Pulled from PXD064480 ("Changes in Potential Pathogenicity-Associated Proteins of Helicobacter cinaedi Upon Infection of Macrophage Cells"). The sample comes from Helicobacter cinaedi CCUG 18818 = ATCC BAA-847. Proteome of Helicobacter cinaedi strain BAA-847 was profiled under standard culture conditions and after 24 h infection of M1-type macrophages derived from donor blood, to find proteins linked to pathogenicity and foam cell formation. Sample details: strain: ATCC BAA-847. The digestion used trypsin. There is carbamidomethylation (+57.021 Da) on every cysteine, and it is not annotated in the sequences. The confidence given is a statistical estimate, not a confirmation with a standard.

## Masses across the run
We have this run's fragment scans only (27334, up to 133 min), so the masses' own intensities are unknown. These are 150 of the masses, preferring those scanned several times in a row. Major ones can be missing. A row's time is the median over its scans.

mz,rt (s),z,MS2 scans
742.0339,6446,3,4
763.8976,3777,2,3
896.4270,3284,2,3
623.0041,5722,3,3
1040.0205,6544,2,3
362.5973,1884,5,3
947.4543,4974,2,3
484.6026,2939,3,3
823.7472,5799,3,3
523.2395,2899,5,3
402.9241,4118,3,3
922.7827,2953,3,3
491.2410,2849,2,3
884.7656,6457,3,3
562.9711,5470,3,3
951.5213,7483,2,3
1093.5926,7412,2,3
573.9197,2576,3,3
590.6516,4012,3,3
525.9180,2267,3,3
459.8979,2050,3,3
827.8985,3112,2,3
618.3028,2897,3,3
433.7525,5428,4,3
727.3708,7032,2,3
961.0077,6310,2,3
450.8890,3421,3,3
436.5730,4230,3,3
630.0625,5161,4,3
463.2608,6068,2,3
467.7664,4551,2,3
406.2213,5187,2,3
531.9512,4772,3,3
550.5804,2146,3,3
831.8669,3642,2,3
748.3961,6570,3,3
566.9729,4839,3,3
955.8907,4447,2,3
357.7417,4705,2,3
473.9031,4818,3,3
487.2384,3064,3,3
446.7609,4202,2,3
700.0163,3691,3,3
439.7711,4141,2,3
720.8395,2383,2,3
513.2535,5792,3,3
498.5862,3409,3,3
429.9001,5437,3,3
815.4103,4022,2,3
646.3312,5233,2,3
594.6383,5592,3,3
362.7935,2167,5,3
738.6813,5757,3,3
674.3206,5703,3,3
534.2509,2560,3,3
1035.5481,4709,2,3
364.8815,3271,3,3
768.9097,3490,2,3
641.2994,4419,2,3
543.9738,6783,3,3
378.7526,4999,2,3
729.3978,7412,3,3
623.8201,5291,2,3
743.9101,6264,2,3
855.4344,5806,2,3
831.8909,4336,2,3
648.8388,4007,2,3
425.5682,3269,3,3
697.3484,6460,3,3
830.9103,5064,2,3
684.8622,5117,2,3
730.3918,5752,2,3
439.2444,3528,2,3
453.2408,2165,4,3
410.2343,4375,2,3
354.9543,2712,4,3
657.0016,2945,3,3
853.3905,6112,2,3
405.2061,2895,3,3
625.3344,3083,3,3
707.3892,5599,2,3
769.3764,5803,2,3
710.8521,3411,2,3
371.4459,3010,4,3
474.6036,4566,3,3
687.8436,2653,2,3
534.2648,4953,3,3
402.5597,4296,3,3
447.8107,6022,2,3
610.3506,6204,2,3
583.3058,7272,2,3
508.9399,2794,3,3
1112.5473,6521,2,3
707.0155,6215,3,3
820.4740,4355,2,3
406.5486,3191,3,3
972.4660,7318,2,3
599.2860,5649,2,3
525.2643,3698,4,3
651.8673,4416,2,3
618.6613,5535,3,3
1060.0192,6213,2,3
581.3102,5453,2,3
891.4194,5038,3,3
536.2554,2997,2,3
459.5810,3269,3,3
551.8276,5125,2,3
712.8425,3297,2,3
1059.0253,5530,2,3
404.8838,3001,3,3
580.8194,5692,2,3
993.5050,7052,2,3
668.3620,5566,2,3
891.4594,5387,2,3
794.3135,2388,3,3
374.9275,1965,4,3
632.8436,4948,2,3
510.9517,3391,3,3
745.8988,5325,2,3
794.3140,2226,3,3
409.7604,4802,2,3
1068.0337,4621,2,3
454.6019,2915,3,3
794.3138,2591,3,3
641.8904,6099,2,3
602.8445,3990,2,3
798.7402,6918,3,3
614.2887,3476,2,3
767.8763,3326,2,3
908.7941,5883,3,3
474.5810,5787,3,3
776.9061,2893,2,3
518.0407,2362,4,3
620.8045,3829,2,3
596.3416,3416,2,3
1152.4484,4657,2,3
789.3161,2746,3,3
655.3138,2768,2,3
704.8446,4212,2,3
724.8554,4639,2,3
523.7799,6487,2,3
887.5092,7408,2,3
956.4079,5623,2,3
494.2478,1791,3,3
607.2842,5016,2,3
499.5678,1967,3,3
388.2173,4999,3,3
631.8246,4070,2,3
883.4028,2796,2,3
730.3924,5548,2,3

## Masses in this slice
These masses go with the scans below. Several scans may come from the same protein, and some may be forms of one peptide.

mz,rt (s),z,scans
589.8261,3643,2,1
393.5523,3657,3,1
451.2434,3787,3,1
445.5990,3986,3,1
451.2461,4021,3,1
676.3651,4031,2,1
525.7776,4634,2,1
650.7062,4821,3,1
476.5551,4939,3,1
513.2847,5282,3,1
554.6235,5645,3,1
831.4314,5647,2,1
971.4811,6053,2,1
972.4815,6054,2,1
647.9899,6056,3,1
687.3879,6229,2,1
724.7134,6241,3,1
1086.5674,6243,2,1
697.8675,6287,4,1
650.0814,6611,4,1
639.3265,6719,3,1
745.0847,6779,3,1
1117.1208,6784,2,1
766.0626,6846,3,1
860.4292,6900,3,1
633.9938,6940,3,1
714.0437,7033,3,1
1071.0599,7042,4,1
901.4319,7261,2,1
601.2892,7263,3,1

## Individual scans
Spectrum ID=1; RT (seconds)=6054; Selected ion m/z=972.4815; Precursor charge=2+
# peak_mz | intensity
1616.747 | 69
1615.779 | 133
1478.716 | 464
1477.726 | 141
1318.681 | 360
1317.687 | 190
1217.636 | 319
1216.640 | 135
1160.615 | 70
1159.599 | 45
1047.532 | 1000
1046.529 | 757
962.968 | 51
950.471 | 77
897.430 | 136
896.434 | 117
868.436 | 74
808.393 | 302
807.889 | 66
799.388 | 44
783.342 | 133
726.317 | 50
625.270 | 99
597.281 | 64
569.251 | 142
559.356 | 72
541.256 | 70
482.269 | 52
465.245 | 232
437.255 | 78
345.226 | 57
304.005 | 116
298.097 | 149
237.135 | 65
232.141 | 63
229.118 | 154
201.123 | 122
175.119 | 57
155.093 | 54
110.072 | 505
Best match: DLVHCTGIPCTETLLGR via the M+2 peak, probability 0.99
From: Acetolactate synthase (ilvI, A0AAI8MKG4)
Ion assignments:
- immonium H, 110.07
- y1, 175.12
- a2, 201.12
- b2, 229.12
- y2, 232.14
- internal-VH, 237.14
- internal-HC, 298.10
- y3, 345.23
- b4, 465.25
- y5, 559.36
- a5, 597.28
- b5, 625.27
- b6, 726.32
- b7, 783.34
- y14-NH3++, 799.39
- y14++, 807.89
- y14++ isotope, 808.39
- a8, 868.44
- b8, 896.43
- b8 isotope, 897.43
- precursor-NH3++, 962.97
- y9, 1046.53
- y9 isotope, 1047.53
- y10, 1159.60
- y11, 1216.64
- y11 isotope, 1217.64
- y12, 1317.69
- y12 isotope, 1318.68
- y13, 1477.73

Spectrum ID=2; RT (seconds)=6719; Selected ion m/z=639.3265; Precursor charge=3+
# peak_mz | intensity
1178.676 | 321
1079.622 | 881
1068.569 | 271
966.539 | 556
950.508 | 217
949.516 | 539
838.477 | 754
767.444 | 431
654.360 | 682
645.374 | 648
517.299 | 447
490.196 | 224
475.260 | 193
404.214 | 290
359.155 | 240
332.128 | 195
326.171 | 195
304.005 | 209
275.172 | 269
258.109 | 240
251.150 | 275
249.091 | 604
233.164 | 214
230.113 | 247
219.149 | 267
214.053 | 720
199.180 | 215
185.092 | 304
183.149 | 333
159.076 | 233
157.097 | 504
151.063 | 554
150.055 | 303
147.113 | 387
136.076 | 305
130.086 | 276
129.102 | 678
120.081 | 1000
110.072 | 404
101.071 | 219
Best match: TM(+15.99)TGAEMVIQALHLEGAK, probability 0.99
From: Acetolactate synthase (ilvI, A0AAI8MKG4)
Ion assignments:
- immonium Q, 101.07
- immonium H, 110.07
- y1-H2O, 129.10
- y1-NH3, 130.09
- y1, 147.11
- internal-TG, 159.08
- b2-CH4SO, 185.09
- internal-TGA, 230.11
- b2, 249.09
- internal-LH, 251.15
- internal-GAE, 258.11
- y3, 275.17
- b3-H2O, 332.13
- internal-TGAE, 359.16
- y4, 404.21
- y9-NH3++, 475.26
- y5, 517.30
- y6, 654.36
- y7, 767.44
- y8, 838.48
- y9-NH3, 949.52
- y9, 966.54
- y10, 1079.62
- y11, 1178.68

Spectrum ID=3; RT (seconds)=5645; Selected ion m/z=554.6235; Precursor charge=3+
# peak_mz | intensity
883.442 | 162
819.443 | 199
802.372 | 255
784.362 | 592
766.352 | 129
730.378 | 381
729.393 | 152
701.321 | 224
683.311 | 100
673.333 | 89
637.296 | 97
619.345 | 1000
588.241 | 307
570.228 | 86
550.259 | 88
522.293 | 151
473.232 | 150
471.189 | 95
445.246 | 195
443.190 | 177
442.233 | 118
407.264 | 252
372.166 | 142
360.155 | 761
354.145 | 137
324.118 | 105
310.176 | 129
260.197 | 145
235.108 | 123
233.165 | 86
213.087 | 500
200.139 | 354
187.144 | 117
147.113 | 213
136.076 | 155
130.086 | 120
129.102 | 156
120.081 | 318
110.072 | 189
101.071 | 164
Best match: FSHTDLTLQPDFIK, probability 0.99
From: Acetolactate synthase (ilvI, A0AAI8MKG4)
Ion assignments:
- immonium Q, 101.07
- immonium H, 110.07
- immonium F, 120.08
- y1-H2O, 129.10
- y1-NH3, 130.09
- y1, 147.11
- internal-PD, 213.09
- b2, 235.11
- y2, 260.20
- y5++, 310.18
- internal-PDF, 360.16
- b3, 372.17
- y3, 407.26
- y4, 522.29
- b5-H2O, 570.23
- b5, 588.24
- y5, 619.35
- a6, 673.33
- b6-H2O, 683.31
- b6, 701.32
- y6-H2O, 729.39
- y6-NH3, 730.38
- b7-H2O, 784.36
- b7, 802.37

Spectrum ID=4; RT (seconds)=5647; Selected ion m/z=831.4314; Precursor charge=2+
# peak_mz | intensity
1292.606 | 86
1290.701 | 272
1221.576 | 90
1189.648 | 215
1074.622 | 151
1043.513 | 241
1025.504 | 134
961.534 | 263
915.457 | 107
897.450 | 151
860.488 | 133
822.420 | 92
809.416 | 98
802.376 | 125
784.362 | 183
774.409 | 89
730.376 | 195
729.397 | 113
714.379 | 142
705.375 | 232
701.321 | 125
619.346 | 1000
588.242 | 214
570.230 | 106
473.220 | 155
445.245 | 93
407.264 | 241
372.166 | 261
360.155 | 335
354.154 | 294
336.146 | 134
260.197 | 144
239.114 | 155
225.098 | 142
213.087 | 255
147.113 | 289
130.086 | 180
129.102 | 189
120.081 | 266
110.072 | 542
Same neutral mass as scan 3, in a different charge state and at about the same time. Recurring here: that scan's b3, b5, b6, b7, y1, y2, y3 and y5.
Best match: FSHTDLTLQPDFIK, probability 0.99
From: Acetolactate synthase (ilvI, A0AAI8MKG4)
Ion assignments:
- immonium H, 110.07
- immonium F, 120.08
- y1-H2O, 129.10
- y1-NH3, 130.09
- y1, 147.11
- internal-PD, 213.09
- internal-SH, 225.10
- internal-HT, 239.11
- y2, 260.20
- b3-H2O, 354.15
- internal-PDF, 360.16
- b3, 372.17
- y3, 407.26
- b4, 473.22
- b5-H2O, 570.23
- b5, 588.24
- y5, 619.35
- b6, 701.32
- y12-H2O++, 705.38
- y12++, 714.38
- y6-H2O, 729.40
- y6-NH3, 730.38
- b7-H2O, 784.36
- b7, 802.38
- precursor-H2O++, 822.42
- y7, 860.49
- b8-H2O, 897.45
- b8, 915.46
- y8, 961.53
- b9-H2O, 1025.50
- b9, 1043.51
- y9, 1074.62
- y10, 1189.65
- y11, 1290.70

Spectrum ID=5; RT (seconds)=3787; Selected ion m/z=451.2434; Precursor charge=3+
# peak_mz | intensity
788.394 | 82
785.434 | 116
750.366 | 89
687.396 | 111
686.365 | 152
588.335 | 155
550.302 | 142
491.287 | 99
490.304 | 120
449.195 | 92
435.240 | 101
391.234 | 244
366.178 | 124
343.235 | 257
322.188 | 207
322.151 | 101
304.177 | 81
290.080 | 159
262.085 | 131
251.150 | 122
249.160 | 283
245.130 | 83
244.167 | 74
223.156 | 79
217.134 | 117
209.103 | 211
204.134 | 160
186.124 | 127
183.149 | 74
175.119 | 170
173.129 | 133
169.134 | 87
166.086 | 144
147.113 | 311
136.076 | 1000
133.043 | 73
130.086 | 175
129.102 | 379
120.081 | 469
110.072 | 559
Best match: IAHIDVDPSSIGK, probability 0.90
From: Acetolactate synthase (ilvI, A0AAI8MKG4)
Ion assignments:
- immonium H, 110.07
- y1-H2O, 129.10
- y1-NH3, 130.09
- y1, 147.11
- y2-H2O, 186.12
- y2, 204.13
- b3-H2O, 304.18
- b3, 322.19
- internal-HID, 366.18
- y5, 491.29
- b5, 550.30
- y6, 588.34

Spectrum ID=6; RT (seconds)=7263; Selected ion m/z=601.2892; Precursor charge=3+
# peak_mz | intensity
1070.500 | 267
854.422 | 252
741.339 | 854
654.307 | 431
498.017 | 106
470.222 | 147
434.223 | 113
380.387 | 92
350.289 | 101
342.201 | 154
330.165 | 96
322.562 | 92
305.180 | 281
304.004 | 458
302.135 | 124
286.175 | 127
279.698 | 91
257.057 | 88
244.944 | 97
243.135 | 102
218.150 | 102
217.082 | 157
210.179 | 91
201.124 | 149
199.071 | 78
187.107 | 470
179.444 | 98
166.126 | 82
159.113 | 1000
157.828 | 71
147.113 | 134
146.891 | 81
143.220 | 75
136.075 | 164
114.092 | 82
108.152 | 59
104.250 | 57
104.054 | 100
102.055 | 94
Best match: SVVSDMLSELSGYESAK, probability 0.99
From: Acetolactate synthase (ilvI, A0AAI8MKG4)
Ion assignments:
- immonium E, 102.06
- immonium M, 104.05
- immonium Y, 136.08
- y1, 147.11
- a2, 159.11
- b2, 187.11
- internal-SE-H2O, 199.07
- y2-NH3, 201.12
- internal-SE, 217.08
- y2, 218.15
- internal-EL, 243.14
- b3, 286.18
- internal-VSD, 302.14
- y3, 305.18
- internal-LSE, 330.17
- y4, 434.22
- b5-H2O, 470.22
- y6, 654.31
- y7, 741.34
- y8, 854.42
- y10, 1070.50

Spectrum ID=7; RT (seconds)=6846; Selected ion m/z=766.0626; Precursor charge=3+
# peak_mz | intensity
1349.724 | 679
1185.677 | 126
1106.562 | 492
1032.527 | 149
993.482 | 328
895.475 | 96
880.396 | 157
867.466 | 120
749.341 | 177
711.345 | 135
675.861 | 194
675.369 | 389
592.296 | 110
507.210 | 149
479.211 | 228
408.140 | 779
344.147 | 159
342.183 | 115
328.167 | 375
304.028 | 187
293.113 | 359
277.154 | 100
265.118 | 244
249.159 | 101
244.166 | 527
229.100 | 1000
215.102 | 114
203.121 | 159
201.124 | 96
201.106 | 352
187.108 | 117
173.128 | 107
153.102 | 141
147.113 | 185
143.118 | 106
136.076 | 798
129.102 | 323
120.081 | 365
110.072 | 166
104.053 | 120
Best match: YEDVLPMVPSGGAIHEMILPK, probability 0.90
From: Acetolactate synthase (ilvI, A0AAI8MKG4)
Ion assignments:
- immonium M, 104.05
- immonium H, 110.07
- y1-H2O, 129.10
- immonium Y, 136.08
- y1, 147.11
- internal-DV-CO, 187.11
- internal-PM-CO, 201.11
- internal-DV, 215.10
- internal-PM, 229.10
- y2, 244.17
- a2, 265.12
- b2, 293.11
- internal-PMV, 328.17
- internal-LPM, 342.18
- internal-EDV, 344.15
- b3, 408.14
- a4, 479.21
- b4, 507.21
- y13++, 675.37
- y13, 1349.72

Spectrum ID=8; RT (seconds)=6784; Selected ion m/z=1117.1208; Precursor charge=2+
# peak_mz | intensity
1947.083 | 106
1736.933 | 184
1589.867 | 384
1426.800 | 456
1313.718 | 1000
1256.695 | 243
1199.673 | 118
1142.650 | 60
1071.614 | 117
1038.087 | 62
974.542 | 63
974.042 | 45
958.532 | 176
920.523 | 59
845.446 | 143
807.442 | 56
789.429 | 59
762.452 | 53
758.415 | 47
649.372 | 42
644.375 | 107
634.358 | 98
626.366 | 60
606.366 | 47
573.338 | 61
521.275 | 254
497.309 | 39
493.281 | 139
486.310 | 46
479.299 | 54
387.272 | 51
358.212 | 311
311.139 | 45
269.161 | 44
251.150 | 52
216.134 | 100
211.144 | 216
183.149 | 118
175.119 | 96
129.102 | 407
Best match: ASKPLFYIGGGAILSNAGEVIR, probability 0.99
From: Acetolactate synthase (ilvI, A0AAI8MKG4)
Ion assignments:
- y1, 175.12
- internal-PL-CO, 183.15
- internal-PL, 211.14
- internal-SK, 216.13
- b3-H2O, 269.16
- internal-FY, 311.14
- internal-PLF, 358.21
- y3, 387.27
- b5-H2O, 479.30
- internal-KPLF, 486.31
- b5, 497.31
- internal-PLFY, 521.28
- y5, 573.34
- b6-H2O, 626.37
- internal-PLFYI, 634.36
- b6, 644.38
- y7, 758.42
- b7-H2O, 789.43
- b7, 807.44
- y8, 845.45
- b8, 920.52
- y9, 958.53
- y19++, 974.04
- y19++ isotope, 974.54
- y20++, 1038.09
- y10, 1071.61
- y11, 1142.65
- y12, 1199.67
- y13, 1256.70
- y14, 1313.72
- y15, 1426.80
- b16, 1589.87
- y17, 1736.93
- y19, 1947.08

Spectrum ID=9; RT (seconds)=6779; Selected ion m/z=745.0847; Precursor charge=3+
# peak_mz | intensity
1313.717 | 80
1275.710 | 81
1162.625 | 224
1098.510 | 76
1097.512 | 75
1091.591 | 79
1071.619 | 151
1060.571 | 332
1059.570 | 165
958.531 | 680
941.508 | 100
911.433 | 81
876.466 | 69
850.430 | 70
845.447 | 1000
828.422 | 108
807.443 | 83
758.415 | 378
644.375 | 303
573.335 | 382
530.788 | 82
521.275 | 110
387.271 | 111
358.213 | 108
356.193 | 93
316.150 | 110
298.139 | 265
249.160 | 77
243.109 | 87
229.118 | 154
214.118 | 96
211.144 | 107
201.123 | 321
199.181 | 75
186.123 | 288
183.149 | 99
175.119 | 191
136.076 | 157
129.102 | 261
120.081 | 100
Same neutral mass as scan 8, at another charge and at about the same time. Shared peaks include scan 8's y1, y3, y5, y7, y8, y9, y10 and y14.
Best match: ASKPLFYIGGGAILSNAGEVIR, probability 0.99
From: Acetolactate synthase (ilvI, A0AAI8MKG4)
Ion assignments:
- immonium F, 120.08
- immonium Y, 136.08
- y1, 175.12
- internal-PL-CO, 183.15
- internal-LS, 201.12
- internal-PL, 211.14
- internal-EV, 229.12
- internal-NAG, 243.11
- b5++, 249.16
- internal-PLF, 358.21
- y3, 387.27
- internal-PLFY, 521.28
- y5, 573.34
- b6, 644.38
- y7, 758.42
- b7, 807.44
- y8-NH3, 828.42
- y8, 845.45
- y9-NH3, 941.51
- y9, 958.53
- y10, 1071.62
- b11, 1091.59
- b12, 1162.63
- b13, 1275.71
- y14, 1313.72

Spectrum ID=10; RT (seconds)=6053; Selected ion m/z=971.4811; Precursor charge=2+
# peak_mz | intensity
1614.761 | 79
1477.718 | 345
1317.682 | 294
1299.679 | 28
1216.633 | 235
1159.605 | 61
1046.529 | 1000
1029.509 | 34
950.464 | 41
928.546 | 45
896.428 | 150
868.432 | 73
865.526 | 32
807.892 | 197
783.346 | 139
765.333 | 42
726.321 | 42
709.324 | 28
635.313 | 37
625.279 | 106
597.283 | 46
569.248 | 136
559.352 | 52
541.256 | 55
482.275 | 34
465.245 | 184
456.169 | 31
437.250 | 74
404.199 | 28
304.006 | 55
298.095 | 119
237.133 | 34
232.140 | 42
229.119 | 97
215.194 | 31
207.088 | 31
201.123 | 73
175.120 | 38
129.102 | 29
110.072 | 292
Best match: DLVHCTGIPCTETLLGR, probability 0.99
From: Acetolactate synthase (ilvI, A0AAI8MKG4)
Ion assignments:
- immonium H, 110.07
- y1, 175.12
- a2, 201.12
- b2, 229.12
- y2, 232.14
- internal-VH, 237.13
- internal-HC, 298.10
- a4, 437.25
- internal-HCTG, 456.17
- b4, 465.25
- y5, 559.35
- a5, 597.28
- b5, 625.28
- b6, 726.32
- b7-H2O, 765.33
- b7, 783.35
- y14++, 807.89
- a8, 868.43
- b8, 896.43
- y9-NH3, 1029.51
- y9, 1046.53
- y10, 1159.61
- y11, 1216.63
- y12-H2O, 1299.68
- y12, 1317.68
- y13, 1477.72
- y14, 1614.76

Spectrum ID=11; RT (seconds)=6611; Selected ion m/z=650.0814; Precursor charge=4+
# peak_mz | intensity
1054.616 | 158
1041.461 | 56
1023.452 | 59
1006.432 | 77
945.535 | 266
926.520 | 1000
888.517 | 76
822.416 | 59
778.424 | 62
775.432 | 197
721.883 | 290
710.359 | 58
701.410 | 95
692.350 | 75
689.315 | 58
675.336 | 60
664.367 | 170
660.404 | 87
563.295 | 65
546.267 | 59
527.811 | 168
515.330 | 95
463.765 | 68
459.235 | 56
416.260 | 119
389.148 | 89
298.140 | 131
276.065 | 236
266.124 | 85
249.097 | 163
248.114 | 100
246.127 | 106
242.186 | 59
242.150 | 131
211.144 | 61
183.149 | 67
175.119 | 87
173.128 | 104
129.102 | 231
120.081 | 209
Best match: QHPLSFEDSLDCIKPQWVIQR via the M+1 peak, probability 0.99
From: Acetolactate synthase (ilvI, A0AAI8MKG4)
Ion assignments:
- immonium F, 120.08
- y1, 175.12
- internal-PL-CO, 183.15
- internal-PL, 211.14
- internal-IQ, 242.15
- internal-IK, 242.19
- b2-H2O, 248.11
- b2-NH3, 249.10
- b2, 266.12
- internal-DC, 276.07
- internal-LDC, 389.15
- y3, 416.26
- b4-NH3, 459.24
- y7++, 463.77
- y4, 515.33
- y8++, 527.81
- b5-NH3, 546.27
- b5, 563.30
- y10++, 664.37
- internal-PLSFED, 689.32
- b6-H2O, 692.35
- y5, 701.41
- b6, 710.36
- y11++, 721.88
- y12++, 778.42
- y7, 926.52
- b9-H2O, 1023.45
- b9, 1041.46
- y8, 1054.62

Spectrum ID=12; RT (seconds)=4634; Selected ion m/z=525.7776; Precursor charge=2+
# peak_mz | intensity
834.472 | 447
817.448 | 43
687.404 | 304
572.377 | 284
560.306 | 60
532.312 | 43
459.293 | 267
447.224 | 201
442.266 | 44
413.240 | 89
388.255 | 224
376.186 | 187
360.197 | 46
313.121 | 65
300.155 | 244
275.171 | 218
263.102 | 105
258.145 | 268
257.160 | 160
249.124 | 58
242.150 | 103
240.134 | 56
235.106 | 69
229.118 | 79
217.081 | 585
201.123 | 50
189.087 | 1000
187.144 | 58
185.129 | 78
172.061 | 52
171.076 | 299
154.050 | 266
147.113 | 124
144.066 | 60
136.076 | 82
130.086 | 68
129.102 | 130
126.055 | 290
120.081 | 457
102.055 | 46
Best match: SEFDLALQK, probability 0.99
From: Acetolactate synthase (ilvI, A0AAI8MKG4)
Ion assignments:
- immonium E, 102.06
- immonium F, 120.08
- y1-H2O, 129.10
- y1-NH3, 130.09
- y1, 147.11
- internal-LA, 185.13
- a2, 189.09
- internal-DL-CO, 201.12
- b2, 217.08
- internal-DL, 229.12
- internal-FD-CO, 235.11
- internal-LQ, 242.15
- y2-H2O, 257.16
- y2-NH3, 258.15
- internal-FD, 263.10
- y2, 275.17
- internal-DLA, 300.16
- internal-FDL, 376.19
- y3, 388.26
- internal-DLAL, 413.24
- y4-NH3, 442.27
- internal-FDLA, 447.22
- y4, 459.29
- y5, 572.38
- y6, 687.40
- y7-NH3, 817.45
- y7, 834.47

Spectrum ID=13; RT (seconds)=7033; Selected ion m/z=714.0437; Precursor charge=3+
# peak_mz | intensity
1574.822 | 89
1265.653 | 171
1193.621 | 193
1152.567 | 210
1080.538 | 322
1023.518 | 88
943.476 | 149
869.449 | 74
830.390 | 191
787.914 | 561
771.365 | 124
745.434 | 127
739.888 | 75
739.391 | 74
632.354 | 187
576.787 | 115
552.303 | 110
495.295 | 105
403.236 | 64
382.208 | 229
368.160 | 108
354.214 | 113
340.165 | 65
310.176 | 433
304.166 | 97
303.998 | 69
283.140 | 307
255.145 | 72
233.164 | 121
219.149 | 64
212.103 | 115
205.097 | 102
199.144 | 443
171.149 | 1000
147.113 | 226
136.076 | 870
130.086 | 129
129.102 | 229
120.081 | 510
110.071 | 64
Best match: VVFGYPGGAVLHIYDEIYK, probability 0.99
From: Acetolactate synthase (ilvI, A0AAI8MKG4)
Ion assignments:
- immonium H, 110.07
- immonium F, 120.08
- y1-H2O, 129.10
- y1-NH3, 130.09
- immonium Y, 136.08
- y1, 147.11
- a2, 171.15
- b2, 199.14
- internal-FG, 205.10
- internal-PGG, 212.10
- internal-PGGA, 283.14
- internal-VFG, 304.17
- y2, 310.18
- internal-FGY, 368.16
- internal-PGGAV, 382.21
- b4, 403.24
- internal-PGGAVL, 495.30
- y4, 552.30
- y13++, 739.39
- y13++ isotope, 739.89
- y14++, 787.91
- y6, 830.39
- y15++, 869.45
- y7, 943.48
- y8, 1080.54
- y9, 1193.62
- y14, 1574.82

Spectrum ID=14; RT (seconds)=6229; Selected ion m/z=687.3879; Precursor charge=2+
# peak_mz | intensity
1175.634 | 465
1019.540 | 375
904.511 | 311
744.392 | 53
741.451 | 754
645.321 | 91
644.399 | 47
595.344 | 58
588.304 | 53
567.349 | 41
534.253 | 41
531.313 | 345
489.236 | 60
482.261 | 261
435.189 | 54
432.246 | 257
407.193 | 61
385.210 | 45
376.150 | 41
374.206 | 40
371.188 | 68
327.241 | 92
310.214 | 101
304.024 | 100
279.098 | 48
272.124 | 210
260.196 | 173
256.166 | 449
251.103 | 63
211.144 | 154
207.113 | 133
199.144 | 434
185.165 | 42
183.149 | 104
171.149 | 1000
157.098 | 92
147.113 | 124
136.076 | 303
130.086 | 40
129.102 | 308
Best match: VVGVDYPIVGDLK, probability 0.99
From: Acetolactate synthase (ilvI, A0AAI8MKG4)
Ion assignments:
- y1-H2O, 129.10
- y1-NH3, 130.09
- immonium Y, 136.08
- y1, 147.11
- internal-VG, 157.10
- a2, 171.15
- internal-PI-CO, 183.15
- b2, 199.14
- internal-PI, 211.14
- internal-DY-CO, 251.10
- b3, 256.17
- y2, 260.20
- internal-GVD, 272.12
- internal-DY, 279.10
- internal-PIV, 310.21
- internal-YPI, 374.21
- internal-DYP, 376.15
- internal-IVGD, 385.21
- y4, 432.25
- internal-GVDY, 435.19
- internal-PIVGD, 482.26
- internal-DYPI, 489.24
- y5, 531.31
- internal-PIVGDL, 595.34
- y6, 644.40
- y7, 741.45
- y8, 904.51
- y9, 1019.54
- y11, 1175.63

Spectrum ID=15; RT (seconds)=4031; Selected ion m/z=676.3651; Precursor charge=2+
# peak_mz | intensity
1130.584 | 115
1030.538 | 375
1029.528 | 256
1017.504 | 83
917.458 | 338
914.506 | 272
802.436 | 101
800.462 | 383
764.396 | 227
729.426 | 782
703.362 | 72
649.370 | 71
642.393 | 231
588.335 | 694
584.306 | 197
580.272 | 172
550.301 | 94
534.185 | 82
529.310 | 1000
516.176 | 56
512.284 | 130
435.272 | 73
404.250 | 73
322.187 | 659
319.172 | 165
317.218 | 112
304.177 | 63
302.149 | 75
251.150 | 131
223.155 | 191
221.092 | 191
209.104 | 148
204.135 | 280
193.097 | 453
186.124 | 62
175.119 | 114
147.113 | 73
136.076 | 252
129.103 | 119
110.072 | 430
Same neutral mass as scan 5, in a different charge state, but 4 min later. The peaks in common include that scan's b3, b5, y1, y2 and y6.
Best match: IAHIDVDPSSIGK, probability 0.99
From: Acetolactate synthase (ilvI, A0AAI8MKG4)
Ion assignments:
- immonium H, 110.07
- y1-H2O, 129.10
- y1, 147.11
- y2-H2O, 186.12
- y2, 204.14
- internal-AH, 209.10
- internal-HI-CO, 223.16
- internal-HI, 251.15
- b3-H2O, 304.18
- y3, 317.22
- b3, 322.19
- y4, 404.25
- b4, 435.27
- b5, 550.30
- y11++, 584.31
- y6, 588.34
- b6, 649.37
- y7, 703.36
- b7, 764.40
- y8, 802.44
- y9, 917.46
- b10-H2O, 1017.50
- y10, 1030.54
- b11-H2O, 1130.58
Likely also present: GYTDNASLPIGSR, 2+, precursor 675.84. Ions: y1 175.12, b2 221.09, y3 319.17, y5 529.31, y6 642.39, y7 729.43, y8 800.46, y9 914.51, y10 1029.53

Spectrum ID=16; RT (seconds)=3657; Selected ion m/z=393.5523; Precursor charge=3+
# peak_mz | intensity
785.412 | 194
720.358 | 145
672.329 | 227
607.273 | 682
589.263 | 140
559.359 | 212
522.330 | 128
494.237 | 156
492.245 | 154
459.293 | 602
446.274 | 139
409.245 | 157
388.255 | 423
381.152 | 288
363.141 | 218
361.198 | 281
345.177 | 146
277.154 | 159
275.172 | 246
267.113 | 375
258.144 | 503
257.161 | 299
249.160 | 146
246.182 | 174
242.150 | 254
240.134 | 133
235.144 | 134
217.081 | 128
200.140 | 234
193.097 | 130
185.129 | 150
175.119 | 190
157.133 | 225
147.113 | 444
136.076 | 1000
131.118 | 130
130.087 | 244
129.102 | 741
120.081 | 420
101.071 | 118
Against scan 12, the neutral mass is about 128.09 Da heavier. The peaks in common include scan 12's y1, y2, y3 and y4. Moved by the same mass: scan 12's b2 to 345.18 (b3 here).
Best match: KSEFDLALQK, probability 0.99
From: Acetolactate synthase (ilvI, A0AAI8MKG4)
Ion assignments:
- immonium Q, 101.07
- immonium F, 120.08
- y1-H2O, 129.10
- y1-NH3, 130.09
- y1, 147.11
- y2-H2O, 257.16
- y2-NH3, 258.14
- y2, 275.17
- b3, 345.18
- y3, 388.26
- y4, 459.29
- b4, 492.25
- b5-H2O, 589.26
- b5, 607.27
- b6, 720.36

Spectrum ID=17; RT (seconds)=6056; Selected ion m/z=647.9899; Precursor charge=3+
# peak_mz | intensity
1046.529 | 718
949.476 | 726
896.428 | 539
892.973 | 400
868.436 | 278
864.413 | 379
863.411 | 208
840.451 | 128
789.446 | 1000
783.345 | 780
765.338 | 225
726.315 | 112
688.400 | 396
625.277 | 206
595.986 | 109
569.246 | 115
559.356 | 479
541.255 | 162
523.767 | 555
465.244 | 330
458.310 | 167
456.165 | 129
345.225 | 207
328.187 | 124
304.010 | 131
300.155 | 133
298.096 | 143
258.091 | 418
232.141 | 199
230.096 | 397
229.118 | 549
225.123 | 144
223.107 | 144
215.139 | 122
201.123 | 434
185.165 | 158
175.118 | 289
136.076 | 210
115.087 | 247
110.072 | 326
The same neutral mass as scan 10, at another charge and at about the same time. The peaks in common include scan 10's b5, b6, b7, b8, y1, y2, y5 and y9.
Best match: DLVHCTGIPCTETLLGR, probability 0.99
From: Acetolactate synthase (ilvI, A0AAI8MKG4)
Ion assignments:
- immonium H, 110.07
- y1, 175.12
- a2, 201.12
- internal-TL, 215.14
- b2, 229.12
- internal-PC-CO, 230.10
- y2, 232.14
- internal-PC, 258.09
- internal-HC, 298.10
- b3, 328.19
- y3, 345.23
- internal-HCTG, 456.17
- y4, 458.31
- b4, 465.24
- y9++, 523.77
- y5, 559.36
- b5, 625.28
- y6, 688.40
- b6, 726.32
- b7-H2O, 765.34
- b7, 783.35
- y7, 789.45
- a8, 868.44
- b8, 896.43
- y8, 949.48
- y9, 1046.53

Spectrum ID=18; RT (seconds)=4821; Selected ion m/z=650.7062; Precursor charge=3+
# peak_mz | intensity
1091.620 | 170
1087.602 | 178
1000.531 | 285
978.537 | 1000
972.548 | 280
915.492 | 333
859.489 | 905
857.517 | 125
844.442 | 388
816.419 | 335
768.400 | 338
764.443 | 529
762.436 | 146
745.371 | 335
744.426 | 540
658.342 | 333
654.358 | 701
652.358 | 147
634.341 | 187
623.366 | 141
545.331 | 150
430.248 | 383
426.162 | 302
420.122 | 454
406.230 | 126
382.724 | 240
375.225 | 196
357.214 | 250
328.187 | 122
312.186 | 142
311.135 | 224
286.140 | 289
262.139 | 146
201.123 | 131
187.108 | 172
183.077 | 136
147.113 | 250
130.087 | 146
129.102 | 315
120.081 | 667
Best match: SGRPGPVLVDIPKDITGTK, probability 0.90
From: Acetolactate synthase (ilvI, A0AAI8MKG4)
Ion assignments:
- y1-H2O, 129.10
- y1-NH3, 130.09
- y1, 147.11
- internal-LVD, 328.19
- internal-KDI, 357.21
- b8++, 382.72
- y4, 406.23
- y8++, 430.25
- y6, 634.34
- y7-H2O, 744.43
- y7, 762.44
- b8, 764.44
- y8, 859.49
- b10, 978.54
- y10, 1087.60
- b11, 1091.62

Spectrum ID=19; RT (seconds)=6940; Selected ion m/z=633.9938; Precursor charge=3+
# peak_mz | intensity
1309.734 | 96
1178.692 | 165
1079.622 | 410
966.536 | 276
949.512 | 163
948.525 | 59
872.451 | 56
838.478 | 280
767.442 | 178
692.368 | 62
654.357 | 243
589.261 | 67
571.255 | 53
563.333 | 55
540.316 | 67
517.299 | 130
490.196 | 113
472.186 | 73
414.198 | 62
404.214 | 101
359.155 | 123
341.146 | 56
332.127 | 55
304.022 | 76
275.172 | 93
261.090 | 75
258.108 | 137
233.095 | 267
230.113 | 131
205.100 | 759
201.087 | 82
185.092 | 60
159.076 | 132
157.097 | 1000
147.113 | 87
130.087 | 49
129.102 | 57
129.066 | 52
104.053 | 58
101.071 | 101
Compared with scan 2, this peptide measures about 16.00 Da lighter. Recurring here: scan 2's y4, y5, y6, y7, y8, y9, y10 and y11. Moved by the same mass: scan 2's b2 to 233.10.
Best match: TMTGAEMVIQALHLEGAK, probability 0.99
From: Acetolactate synthase (ilvI, A0AAI8MKG4)
Ion assignments:
- immonium Q, 101.07
- immonium M, 104.05
- internal-GA, 129.07
- y1-H2O, 129.10
- y1-NH3, 130.09
- y1, 147.11
- internal-TG, 159.08
- internal-AE, 201.09
- a2, 205.10
- internal-TGA, 230.11
- b2, 233.10
- internal-GAE, 258.11
- internal-EM, 261.09
- y3, 275.17
- internal-AEM, 332.13
- internal-TGAE, 359.16
- y4, 404.21
- y5, 517.30
- y10++, 540.32
- y6, 654.36
- y7, 767.44
- y8, 838.48
- y9-H2O, 948.53
- y9-NH3, 949.51
- y9, 966.54
- y10, 1079.62
- y11, 1178.69
- y12, 1309.73

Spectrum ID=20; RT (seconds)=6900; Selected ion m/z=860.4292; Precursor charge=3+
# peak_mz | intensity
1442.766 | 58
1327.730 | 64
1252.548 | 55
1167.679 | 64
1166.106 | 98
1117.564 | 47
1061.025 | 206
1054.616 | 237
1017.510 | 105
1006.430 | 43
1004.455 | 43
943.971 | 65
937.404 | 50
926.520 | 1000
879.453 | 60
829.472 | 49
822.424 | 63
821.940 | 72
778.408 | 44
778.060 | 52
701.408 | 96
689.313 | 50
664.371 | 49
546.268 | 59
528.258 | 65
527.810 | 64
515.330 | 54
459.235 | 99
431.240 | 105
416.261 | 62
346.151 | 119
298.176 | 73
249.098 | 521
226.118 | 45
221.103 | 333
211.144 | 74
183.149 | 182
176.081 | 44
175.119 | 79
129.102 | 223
Best match: (-17.03)-QHPLSFEDSLDCIKPQWVIQR, probability 0.99
From: Acetolactate synthase (ilvI, A0AAI8MKG4)
Ion assignments:
- y1, 175.12
- internal-PL-CO, 183.15
- internal-PL, 211.14
- a2, 221.10
- internal-PQ, 226.12
- b2, 249.10
- internal-PLS, 298.18
- b3, 346.15
- y3, 416.26
- a4, 431.24
- b4, 459.24
- y4, 515.33
- y8++, 527.81
- b5-H2O, 528.26
- b5, 546.27
- y10++, 664.37
- internal-PLSFED, 689.31
- y5, 701.41
- y13++, 821.94
- y6, 829.47
- y14++, 879.45
- y7, 926.52
- b8, 937.40
- y15++, 943.97
- b9-H2O, 1006.43
- y16++, 1017.51
- y8, 1054.62
- y17++, 1061.03
- y18++, 1117.56
- b11, 1252.55
- y10, 1327.73
- y11, 1442.77

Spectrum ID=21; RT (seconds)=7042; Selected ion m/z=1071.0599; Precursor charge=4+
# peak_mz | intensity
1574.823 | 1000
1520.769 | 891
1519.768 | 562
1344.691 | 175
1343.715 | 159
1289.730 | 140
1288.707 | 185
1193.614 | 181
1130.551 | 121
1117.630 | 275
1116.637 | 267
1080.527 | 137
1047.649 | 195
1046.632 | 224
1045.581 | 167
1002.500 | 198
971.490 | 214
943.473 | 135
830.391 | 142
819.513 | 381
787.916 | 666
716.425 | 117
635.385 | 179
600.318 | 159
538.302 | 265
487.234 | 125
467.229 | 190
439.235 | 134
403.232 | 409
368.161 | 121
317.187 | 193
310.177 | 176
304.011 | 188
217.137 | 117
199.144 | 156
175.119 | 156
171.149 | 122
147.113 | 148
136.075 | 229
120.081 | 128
Best match: MKTMTGAEMVIQALHLEGAKVVFGYPGGAVLHIYDEIYK via the M+1 peak, probability 0.60; alternatively none of these, probability 0.40
From: Acetolactate synthase (ilvI, A0AAI8MKG4), if the peptide is right
Ion assignments:
- immonium F, 120.08
- immonium Y, 136.08
- y1, 147.11
- y2, 310.18
- internal-FGY, 368.16
- internal-VVFG, 403.23
- internal-VFGY, 467.23
- y14++, 787.92
- y6, 830.39
- y7, 943.47
- b18++, 971.49
- y8, 1080.53
- y9, 1193.61
- b25-H2O++, 1344.69
- y14, 1574.82

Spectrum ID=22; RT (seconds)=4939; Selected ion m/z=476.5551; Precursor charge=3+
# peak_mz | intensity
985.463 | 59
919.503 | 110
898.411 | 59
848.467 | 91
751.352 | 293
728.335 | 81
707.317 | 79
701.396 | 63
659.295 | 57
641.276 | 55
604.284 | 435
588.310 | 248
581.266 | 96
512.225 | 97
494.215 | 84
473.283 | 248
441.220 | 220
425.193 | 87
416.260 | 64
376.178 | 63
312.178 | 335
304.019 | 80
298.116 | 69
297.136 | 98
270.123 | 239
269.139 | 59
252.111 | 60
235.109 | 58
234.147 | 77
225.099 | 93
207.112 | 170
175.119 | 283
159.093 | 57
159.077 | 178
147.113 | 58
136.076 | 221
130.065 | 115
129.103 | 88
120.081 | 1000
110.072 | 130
Best match: QWQSFFYEHR, probability 0.99
From: Acetolactate synthase (ilvI, A0AAI8MKG4)
Ion assignments:
- immonium H, 110.07
- immonium F, 120.08
- immonium Y, 136.08
- immonium W, 159.09
- y1, 175.12
- internal-SF-CO, 207.11
- internal-SF, 235.11
- b2-H2O, 297.14
- b2-NH3, 298.12
- y2, 312.18
- y5++, 376.18
- b3-H2O, 425.19
- y3, 441.22
- b4-H2O, 512.23
- y4, 604.28
- b5-H2O, 659.30
- y5, 751.35

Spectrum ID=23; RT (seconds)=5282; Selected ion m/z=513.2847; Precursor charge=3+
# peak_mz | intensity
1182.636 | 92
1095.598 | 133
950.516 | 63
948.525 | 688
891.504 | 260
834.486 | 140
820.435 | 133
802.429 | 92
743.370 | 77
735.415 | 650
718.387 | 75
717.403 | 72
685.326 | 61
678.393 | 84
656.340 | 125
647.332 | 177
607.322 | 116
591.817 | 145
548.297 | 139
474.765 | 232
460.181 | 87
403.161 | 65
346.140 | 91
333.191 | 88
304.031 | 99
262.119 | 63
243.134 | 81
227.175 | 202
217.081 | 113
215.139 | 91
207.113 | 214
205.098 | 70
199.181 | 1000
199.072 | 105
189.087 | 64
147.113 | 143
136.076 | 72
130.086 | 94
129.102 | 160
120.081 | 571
Best match: LIESFGGVGFRVEK, probability 0.99
From: Acetolactate synthase (ilvI, A0AAI8MKG4)
Ion assignments:
- immonium F, 120.08
- y1-H2O, 129.10
- y1-NH3, 130.09
- y1, 147.11
- internal-ES-CO, 189.09
- internal-ES-H2O, 199.07
- a2, 199.18
- internal-FG, 205.10
- internal-IE-CO, 215.14
- internal-ES, 217.08
- b2, 227.18
- internal-IE, 243.13
- internal-FGG, 262.12
- y9++, 474.77
- y10++, 548.30
- y11++, 591.82
- b6, 647.33
- y12++, 656.34
- y5, 678.39
- y6-H2O, 717.40
- y6-NH3, 718.39
- y6, 735.42
- y7, 834.49
- y8, 891.50
- y9, 948.53
- y10, 1095.60
- y11, 1182.64

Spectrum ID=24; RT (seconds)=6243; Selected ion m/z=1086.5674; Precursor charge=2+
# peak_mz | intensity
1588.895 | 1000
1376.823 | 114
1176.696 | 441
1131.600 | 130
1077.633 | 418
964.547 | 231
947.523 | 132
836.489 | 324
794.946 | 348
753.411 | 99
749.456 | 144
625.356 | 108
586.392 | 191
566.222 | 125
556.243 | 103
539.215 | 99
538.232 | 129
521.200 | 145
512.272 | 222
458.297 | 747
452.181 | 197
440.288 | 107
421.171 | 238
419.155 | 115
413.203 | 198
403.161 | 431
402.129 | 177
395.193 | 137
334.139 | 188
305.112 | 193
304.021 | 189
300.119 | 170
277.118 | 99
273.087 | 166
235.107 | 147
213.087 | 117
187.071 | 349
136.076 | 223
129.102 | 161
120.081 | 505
Best match: GEFSYPDSIVLQSYKPTIK, probability 0.99
From: Acetolactate synthase (ilvI, A0AAI8MKG4)
Ion assignments:
- immonium F, 120.08
- y1-H2O, 129.10
- immonium Y, 136.08
- b2, 187.07
- internal-PD, 213.09
- internal-FS, 235.11
- internal-EF, 277.12
- internal-PDS, 300.12
- b3, 334.14
- b4-H2O, 403.16
- internal-PDSI, 413.20
- b4, 421.17
- y4-H2O, 440.29
- y4, 458.30
- internal-PDSIV, 512.27
- b5-H2O, 566.22
- y5, 586.39
- internal-PDSIVL, 625.36
- y6, 749.46
- y14++, 794.95
- y7, 836.49
- y8-NH3, 947.52
- y8, 964.55
- y9, 1077.63
- y10, 1176.70
- y12, 1376.82
- y14, 1588.90

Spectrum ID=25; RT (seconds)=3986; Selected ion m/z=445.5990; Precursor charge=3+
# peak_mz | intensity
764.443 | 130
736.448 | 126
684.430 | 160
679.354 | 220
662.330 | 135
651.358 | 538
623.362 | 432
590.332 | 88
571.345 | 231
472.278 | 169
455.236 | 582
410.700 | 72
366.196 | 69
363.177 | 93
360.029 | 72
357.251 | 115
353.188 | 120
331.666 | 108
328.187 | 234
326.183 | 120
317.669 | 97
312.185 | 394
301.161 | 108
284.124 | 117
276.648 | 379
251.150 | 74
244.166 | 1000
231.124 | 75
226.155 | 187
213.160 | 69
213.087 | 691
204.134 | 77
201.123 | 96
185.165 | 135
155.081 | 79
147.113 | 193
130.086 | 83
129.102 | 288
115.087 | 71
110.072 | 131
Relative to scan 18, this peptide measures about 615.32 Da lighter. Recurring here: that scan's b8 and y1. Moved by the same mass: scan 18's y8 to 244.17 (y2 here), y10 to 472.28 (y4 here).
Best match: SGRPGPVLVDIPK, probability 0.99
From: Acetolactate synthase (ilvI, A0AAI8MKG4)
Ion assignments:
- y1-H2O, 129.10
- y1-NH3, 130.09
- y1, 147.11
- internal-PG, 155.08
- internal-VL-CO, 185.17
- internal-VL, 213.16
- y2-H2O, 226.16
- y2, 244.17
- b6++, 276.65
- b3, 301.16
- b7-NH3++, 317.67
- b7++, 326.18
- internal-LVD, 328.19
- y3, 357.25
- b5, 455.24
- y4, 472.28
- y5, 571.35
- a7, 623.36
- b7, 651.36
- y6, 684.43
- a8, 736.45
- b8, 764.44

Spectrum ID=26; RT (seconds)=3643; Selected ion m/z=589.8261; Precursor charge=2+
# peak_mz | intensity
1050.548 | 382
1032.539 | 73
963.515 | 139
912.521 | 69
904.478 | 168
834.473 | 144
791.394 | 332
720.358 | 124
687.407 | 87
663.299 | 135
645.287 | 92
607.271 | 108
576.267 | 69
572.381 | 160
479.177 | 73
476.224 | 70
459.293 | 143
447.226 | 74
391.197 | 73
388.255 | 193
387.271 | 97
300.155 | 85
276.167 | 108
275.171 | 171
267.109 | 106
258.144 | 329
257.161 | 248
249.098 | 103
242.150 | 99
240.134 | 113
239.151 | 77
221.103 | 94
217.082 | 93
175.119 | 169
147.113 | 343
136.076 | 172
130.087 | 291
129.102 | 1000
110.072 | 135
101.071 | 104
The same neutral mass as scan 16, in a different charge state and at about the same time. Shared peaks include scan 16's b5, b6, y1, y2, y3 and y4.
Best match: KSEFDLALQK, probability 0.99
From: Acetolactate synthase (ilvI, A0AAI8MKG4)
Ion assignments:
- immonium Q, 101.07
- y1-H2O, 129.10
- y1-NH3, 130.09
- y1, 147.11
- internal-SE, 217.08
- internal-LQ, 242.15
- y2-H2O, 257.16
- y2-NH3, 258.14
- y2, 275.17
- internal-DLA, 300.16
- y3, 388.26
- internal-FDLA, 447.23
- y4, 459.29
- internal-SEFD, 479.18
- y5, 572.38
- b5, 607.27
- y6, 687.41
- b6, 720.36
- b7, 791.39
- y7, 834.47
- b8, 904.48
- y8, 963.52
- b9, 1032.54
- y9, 1050.55

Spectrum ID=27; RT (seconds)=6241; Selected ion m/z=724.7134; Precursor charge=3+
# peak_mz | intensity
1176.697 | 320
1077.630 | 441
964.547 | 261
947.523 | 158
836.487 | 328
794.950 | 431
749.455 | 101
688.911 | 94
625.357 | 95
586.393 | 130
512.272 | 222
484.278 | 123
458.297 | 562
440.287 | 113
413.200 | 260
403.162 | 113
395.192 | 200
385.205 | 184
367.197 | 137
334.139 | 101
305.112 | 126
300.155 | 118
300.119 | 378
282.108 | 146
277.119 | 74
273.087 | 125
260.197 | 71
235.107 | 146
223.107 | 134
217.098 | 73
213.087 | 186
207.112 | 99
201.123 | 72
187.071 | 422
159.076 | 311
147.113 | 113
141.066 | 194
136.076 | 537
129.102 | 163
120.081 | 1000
The same neutral mass as scan 24, at another charge and at about the same time. Recurring here: scan 24's y4, y5, y6, y7, y8, y9, y10 and y14++.
Best match: GEFSYPDSIVLQSYKPTIK, probability 0.99
From: Acetolactate synthase (ilvI, A0AAI8MKG4)
Ion assignments:
- immonium F, 120.08
- y1-H2O, 129.10
- immonium Y, 136.08
- y1, 147.11
- a2, 159.08
- b2, 187.07
- internal-SI, 201.12
- internal-FS-CO, 207.11
- internal-PD, 213.09
- internal-FS-H2O, 217.10
- internal-FS, 235.11
- y2, 260.20
- internal-EF, 277.12
- internal-PDS-H2O, 282.11
- internal-PDS, 300.12
- b3, 334.14
- b4-H2O, 403.16
- internal-PDSI, 413.20
- y4-H2O, 440.29
- y4, 458.30
- internal-PDSIV, 512.27
- y5, 586.39
- internal-PDSIVL, 625.36
- y12++, 688.91
- y6, 749.46
- y14++, 794.95
- y7, 836.49
- y8-NH3, 947.52
- y8, 964.55
- y9, 1077.63
- y10, 1176.70

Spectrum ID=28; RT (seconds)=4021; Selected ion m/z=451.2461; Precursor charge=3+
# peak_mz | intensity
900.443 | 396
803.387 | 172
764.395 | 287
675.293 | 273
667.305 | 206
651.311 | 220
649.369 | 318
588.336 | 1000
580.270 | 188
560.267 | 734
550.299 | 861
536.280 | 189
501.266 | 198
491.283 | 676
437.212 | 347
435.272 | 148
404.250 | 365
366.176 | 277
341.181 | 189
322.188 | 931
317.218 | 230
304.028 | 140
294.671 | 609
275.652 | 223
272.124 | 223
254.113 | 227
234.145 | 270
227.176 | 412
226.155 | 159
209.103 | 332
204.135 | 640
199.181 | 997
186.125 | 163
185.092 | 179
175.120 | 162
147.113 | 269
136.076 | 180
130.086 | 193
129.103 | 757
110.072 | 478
Same neutral mass as scan 15, at another charge and at about the same time. Shared peaks include scan 15's b5, b6, b7, y1, y2, y3, y4 and y6.
Best match: IAHIDVDPSSIGK, probability 0.99
From: Acetolactate synthase (ilvI, A0AAI8MKG4)
Ion assignments:
- immonium H, 110.07
- y1-H2O, 129.10
- y1-NH3, 130.09
- y1, 147.11
- internal-PS, 185.09
- y2-H2O, 186.13
- y2, 204.14
- internal-AH, 209.10
- internal-PSS-H2O, 254.11
- internal-PSS, 272.12
- b5++, 275.65
- y6++, 294.67
- y3, 317.22
- b3, 322.19
- internal-HID, 366.18
- y4, 404.25
- b4, 435.27
- internal-AHID, 437.21
- y5, 491.28
- b5, 550.30
- y6, 588.34
- b6, 649.37
- b7, 764.40
Likely also present: LLLIPKDPNDSK, 3+, precursor 451.60. Ions: b2 227.18, y2 234.15, y5 560.27, y6 675.29, y7 803.39, y8 900.44

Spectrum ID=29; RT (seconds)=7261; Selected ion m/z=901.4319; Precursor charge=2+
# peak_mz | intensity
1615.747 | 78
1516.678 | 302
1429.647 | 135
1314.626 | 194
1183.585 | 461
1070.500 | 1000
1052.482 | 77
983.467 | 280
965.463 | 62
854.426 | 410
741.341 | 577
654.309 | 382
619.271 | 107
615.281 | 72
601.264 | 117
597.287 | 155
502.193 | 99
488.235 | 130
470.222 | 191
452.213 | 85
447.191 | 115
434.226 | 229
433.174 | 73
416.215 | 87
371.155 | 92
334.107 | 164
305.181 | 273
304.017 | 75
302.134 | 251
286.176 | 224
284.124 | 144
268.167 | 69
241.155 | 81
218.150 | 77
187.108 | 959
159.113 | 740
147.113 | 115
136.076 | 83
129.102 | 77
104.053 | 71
Same neutral mass as scan 6, at another charge and at about the same time. Shared peaks include scan 6's y1, y2, y3, y4, y6, y7, y8 and y10.
Best match: SVVSDMLSELSGYESAK, probability 0.99
From: Acetolactate synthase (ilvI, A0AAI8MKG4)
Ion assignments:
- immonium M, 104.05
- y1-H2O, 129.10
- immonium Y, 136.08
- y1, 147.11
- a2, 159.11
- b2, 187.11
- y2, 218.15
- b3-H2O, 268.17
- internal-VSD-H2O, 284.12
- b3, 286.18
- internal-VSD, 302.13
- y3, 305.18
- internal-SDM, 334.11
- y4-H2O, 416.22
- internal-VSDM, 433.17
- y4, 434.23
- internal-SDML, 447.19
- b5-H2O, 470.22
- b5, 488.24
- y5, 597.29
- b6-H2O, 601.26
- b6, 619.27
- y6, 654.31
- y7, 741.34
- y8, 854.43
- y9-H2O, 965.46
- y9, 983.47
- y10-H2O, 1052.48
- y10, 1070.50
- y11, 1183.59
- y12, 1314.63
- y13, 1429.65
- y14, 1516.68
- y15, 1615.75

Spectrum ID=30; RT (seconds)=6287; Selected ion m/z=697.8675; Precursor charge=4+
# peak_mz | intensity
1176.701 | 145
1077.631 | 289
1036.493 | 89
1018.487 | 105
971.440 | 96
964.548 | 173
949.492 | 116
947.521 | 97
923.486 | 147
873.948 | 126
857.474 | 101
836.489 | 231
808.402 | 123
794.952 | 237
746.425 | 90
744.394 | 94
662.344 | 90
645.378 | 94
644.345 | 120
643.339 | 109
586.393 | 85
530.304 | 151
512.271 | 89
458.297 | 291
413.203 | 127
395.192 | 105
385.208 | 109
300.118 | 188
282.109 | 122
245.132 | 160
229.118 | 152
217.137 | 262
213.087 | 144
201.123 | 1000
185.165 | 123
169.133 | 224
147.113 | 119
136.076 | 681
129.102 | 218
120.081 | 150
Best match: DITGTKGEFSYPDSIVLQSYKPTIK via the M+1 peak, probability 0.90
From: Acetolactate synthase (ilvI, A0AAI8MKG4)
Ion assignments:
- immonium F, 120.08
- y1-H2O, 129.10
- immonium Y, 136.08
- y1, 147.11
- a2, 201.12
- internal-PD, 213.09
- b2, 229.12
- internal-PDS-H2O, 282.11
- internal-PDS, 300.12
- internal-PDSI, 413.20
- y4, 458.30
- internal-PDSIV, 512.27
- y14+++, 530.30
- y5, 586.39
- y13++, 746.43
- y14++, 794.95
- y7, 836.49
- y8-NH3, 947.52
- y8, 964.55
- b10-H2O, 1018.49
- b10, 1036.49
- y9, 1077.63
- y10, 1176.70

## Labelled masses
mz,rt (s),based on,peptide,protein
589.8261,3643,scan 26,KSEFDLALQK,ilvI
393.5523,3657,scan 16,KSEFDLALQK,ilvI
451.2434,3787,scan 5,IAHIDVDPSSIGK,ilvI
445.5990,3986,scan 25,SGRPGPVLVDIPK,ilvI
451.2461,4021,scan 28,IAHIDVDPSSIGK,ilvI
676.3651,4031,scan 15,IAHIDVDPSSIGK,ilvI
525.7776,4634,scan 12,SEFDLALQK,ilvI
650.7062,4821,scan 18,SGRPGPVLVDIPKDITGTK,ilvI
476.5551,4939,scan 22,QWQSFFYEHR,ilvI
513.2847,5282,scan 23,LIESFGGVGFRVEK,ilvI
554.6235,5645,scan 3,FSHTDLTLQPDFIK,ilvI
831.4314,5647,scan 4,FSHTDLTLQPDFIK,ilvI
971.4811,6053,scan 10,DLVHCTGIPCTETLLGR,ilvI
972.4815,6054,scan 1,DLVHCTGIPCTETLLGR via the M+2 peak,ilvI
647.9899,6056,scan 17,DLVHCTGIPCTETLLGR,ilvI
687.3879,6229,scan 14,VVGVDYPIVGDLK,ilvI
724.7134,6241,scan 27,GEFSYPDSIVLQSYKPTIK,ilvI
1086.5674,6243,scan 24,GEFSYPDSIVLQSYKPTIK,ilvI
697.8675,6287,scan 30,DITGTKGEFSYPDSIVLQSYKPTIK via the M+1 peak,ilvI
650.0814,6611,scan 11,QHPLSFEDSLDCIKPQWVIQR via the M+1 peak,ilvI
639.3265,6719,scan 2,TM(+15.99)TGAEMVIQALHLEGAK,ilvI
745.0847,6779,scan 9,ASKPLFYIGGGAILSNAGEVIR,ilvI
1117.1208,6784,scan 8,ASKPLFYIGGGAILSNAGEVIR,ilvI
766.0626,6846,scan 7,YEDVLPMVPSGGAIHEMILPK,ilvI
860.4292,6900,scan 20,(-17.03)-QHPLSFEDSLDCIKPQWVIQR,ilvI
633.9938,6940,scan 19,TMTGAEMVIQALHLEGAK,ilvI
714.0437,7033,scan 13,VVFGYPGGAVLHIYDEIYK,ilvI
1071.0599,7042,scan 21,MKTMTGAEMVIQALHLEGAKVVFGYPGGAVLHIYDEIYK via the M+1 peak (uncertain),"ilvI, if the peptide is right"
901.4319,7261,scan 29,SVVSDMLSELSGYESAK,ilvI
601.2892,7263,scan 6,SVVSDMLSELSGYESAK,ilvI

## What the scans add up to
- Scans 1, 2, 3, 4, 5, 6, 7, 8, 9, 10, 11, 12, 13, 14, 15, 16, 17, 18, 19, 20, 22, 23, 24, 25, 26, 27, 28, 29 and 30: 18 peptides of Acetolactate synthase (ilvI, A0AAI8MKG4). These scans cover residues 3-39, 151-188, 204-242, 298-340, 354-374, 477-524 and 541-561 of its 567 residues. Scan 21 may belong here too.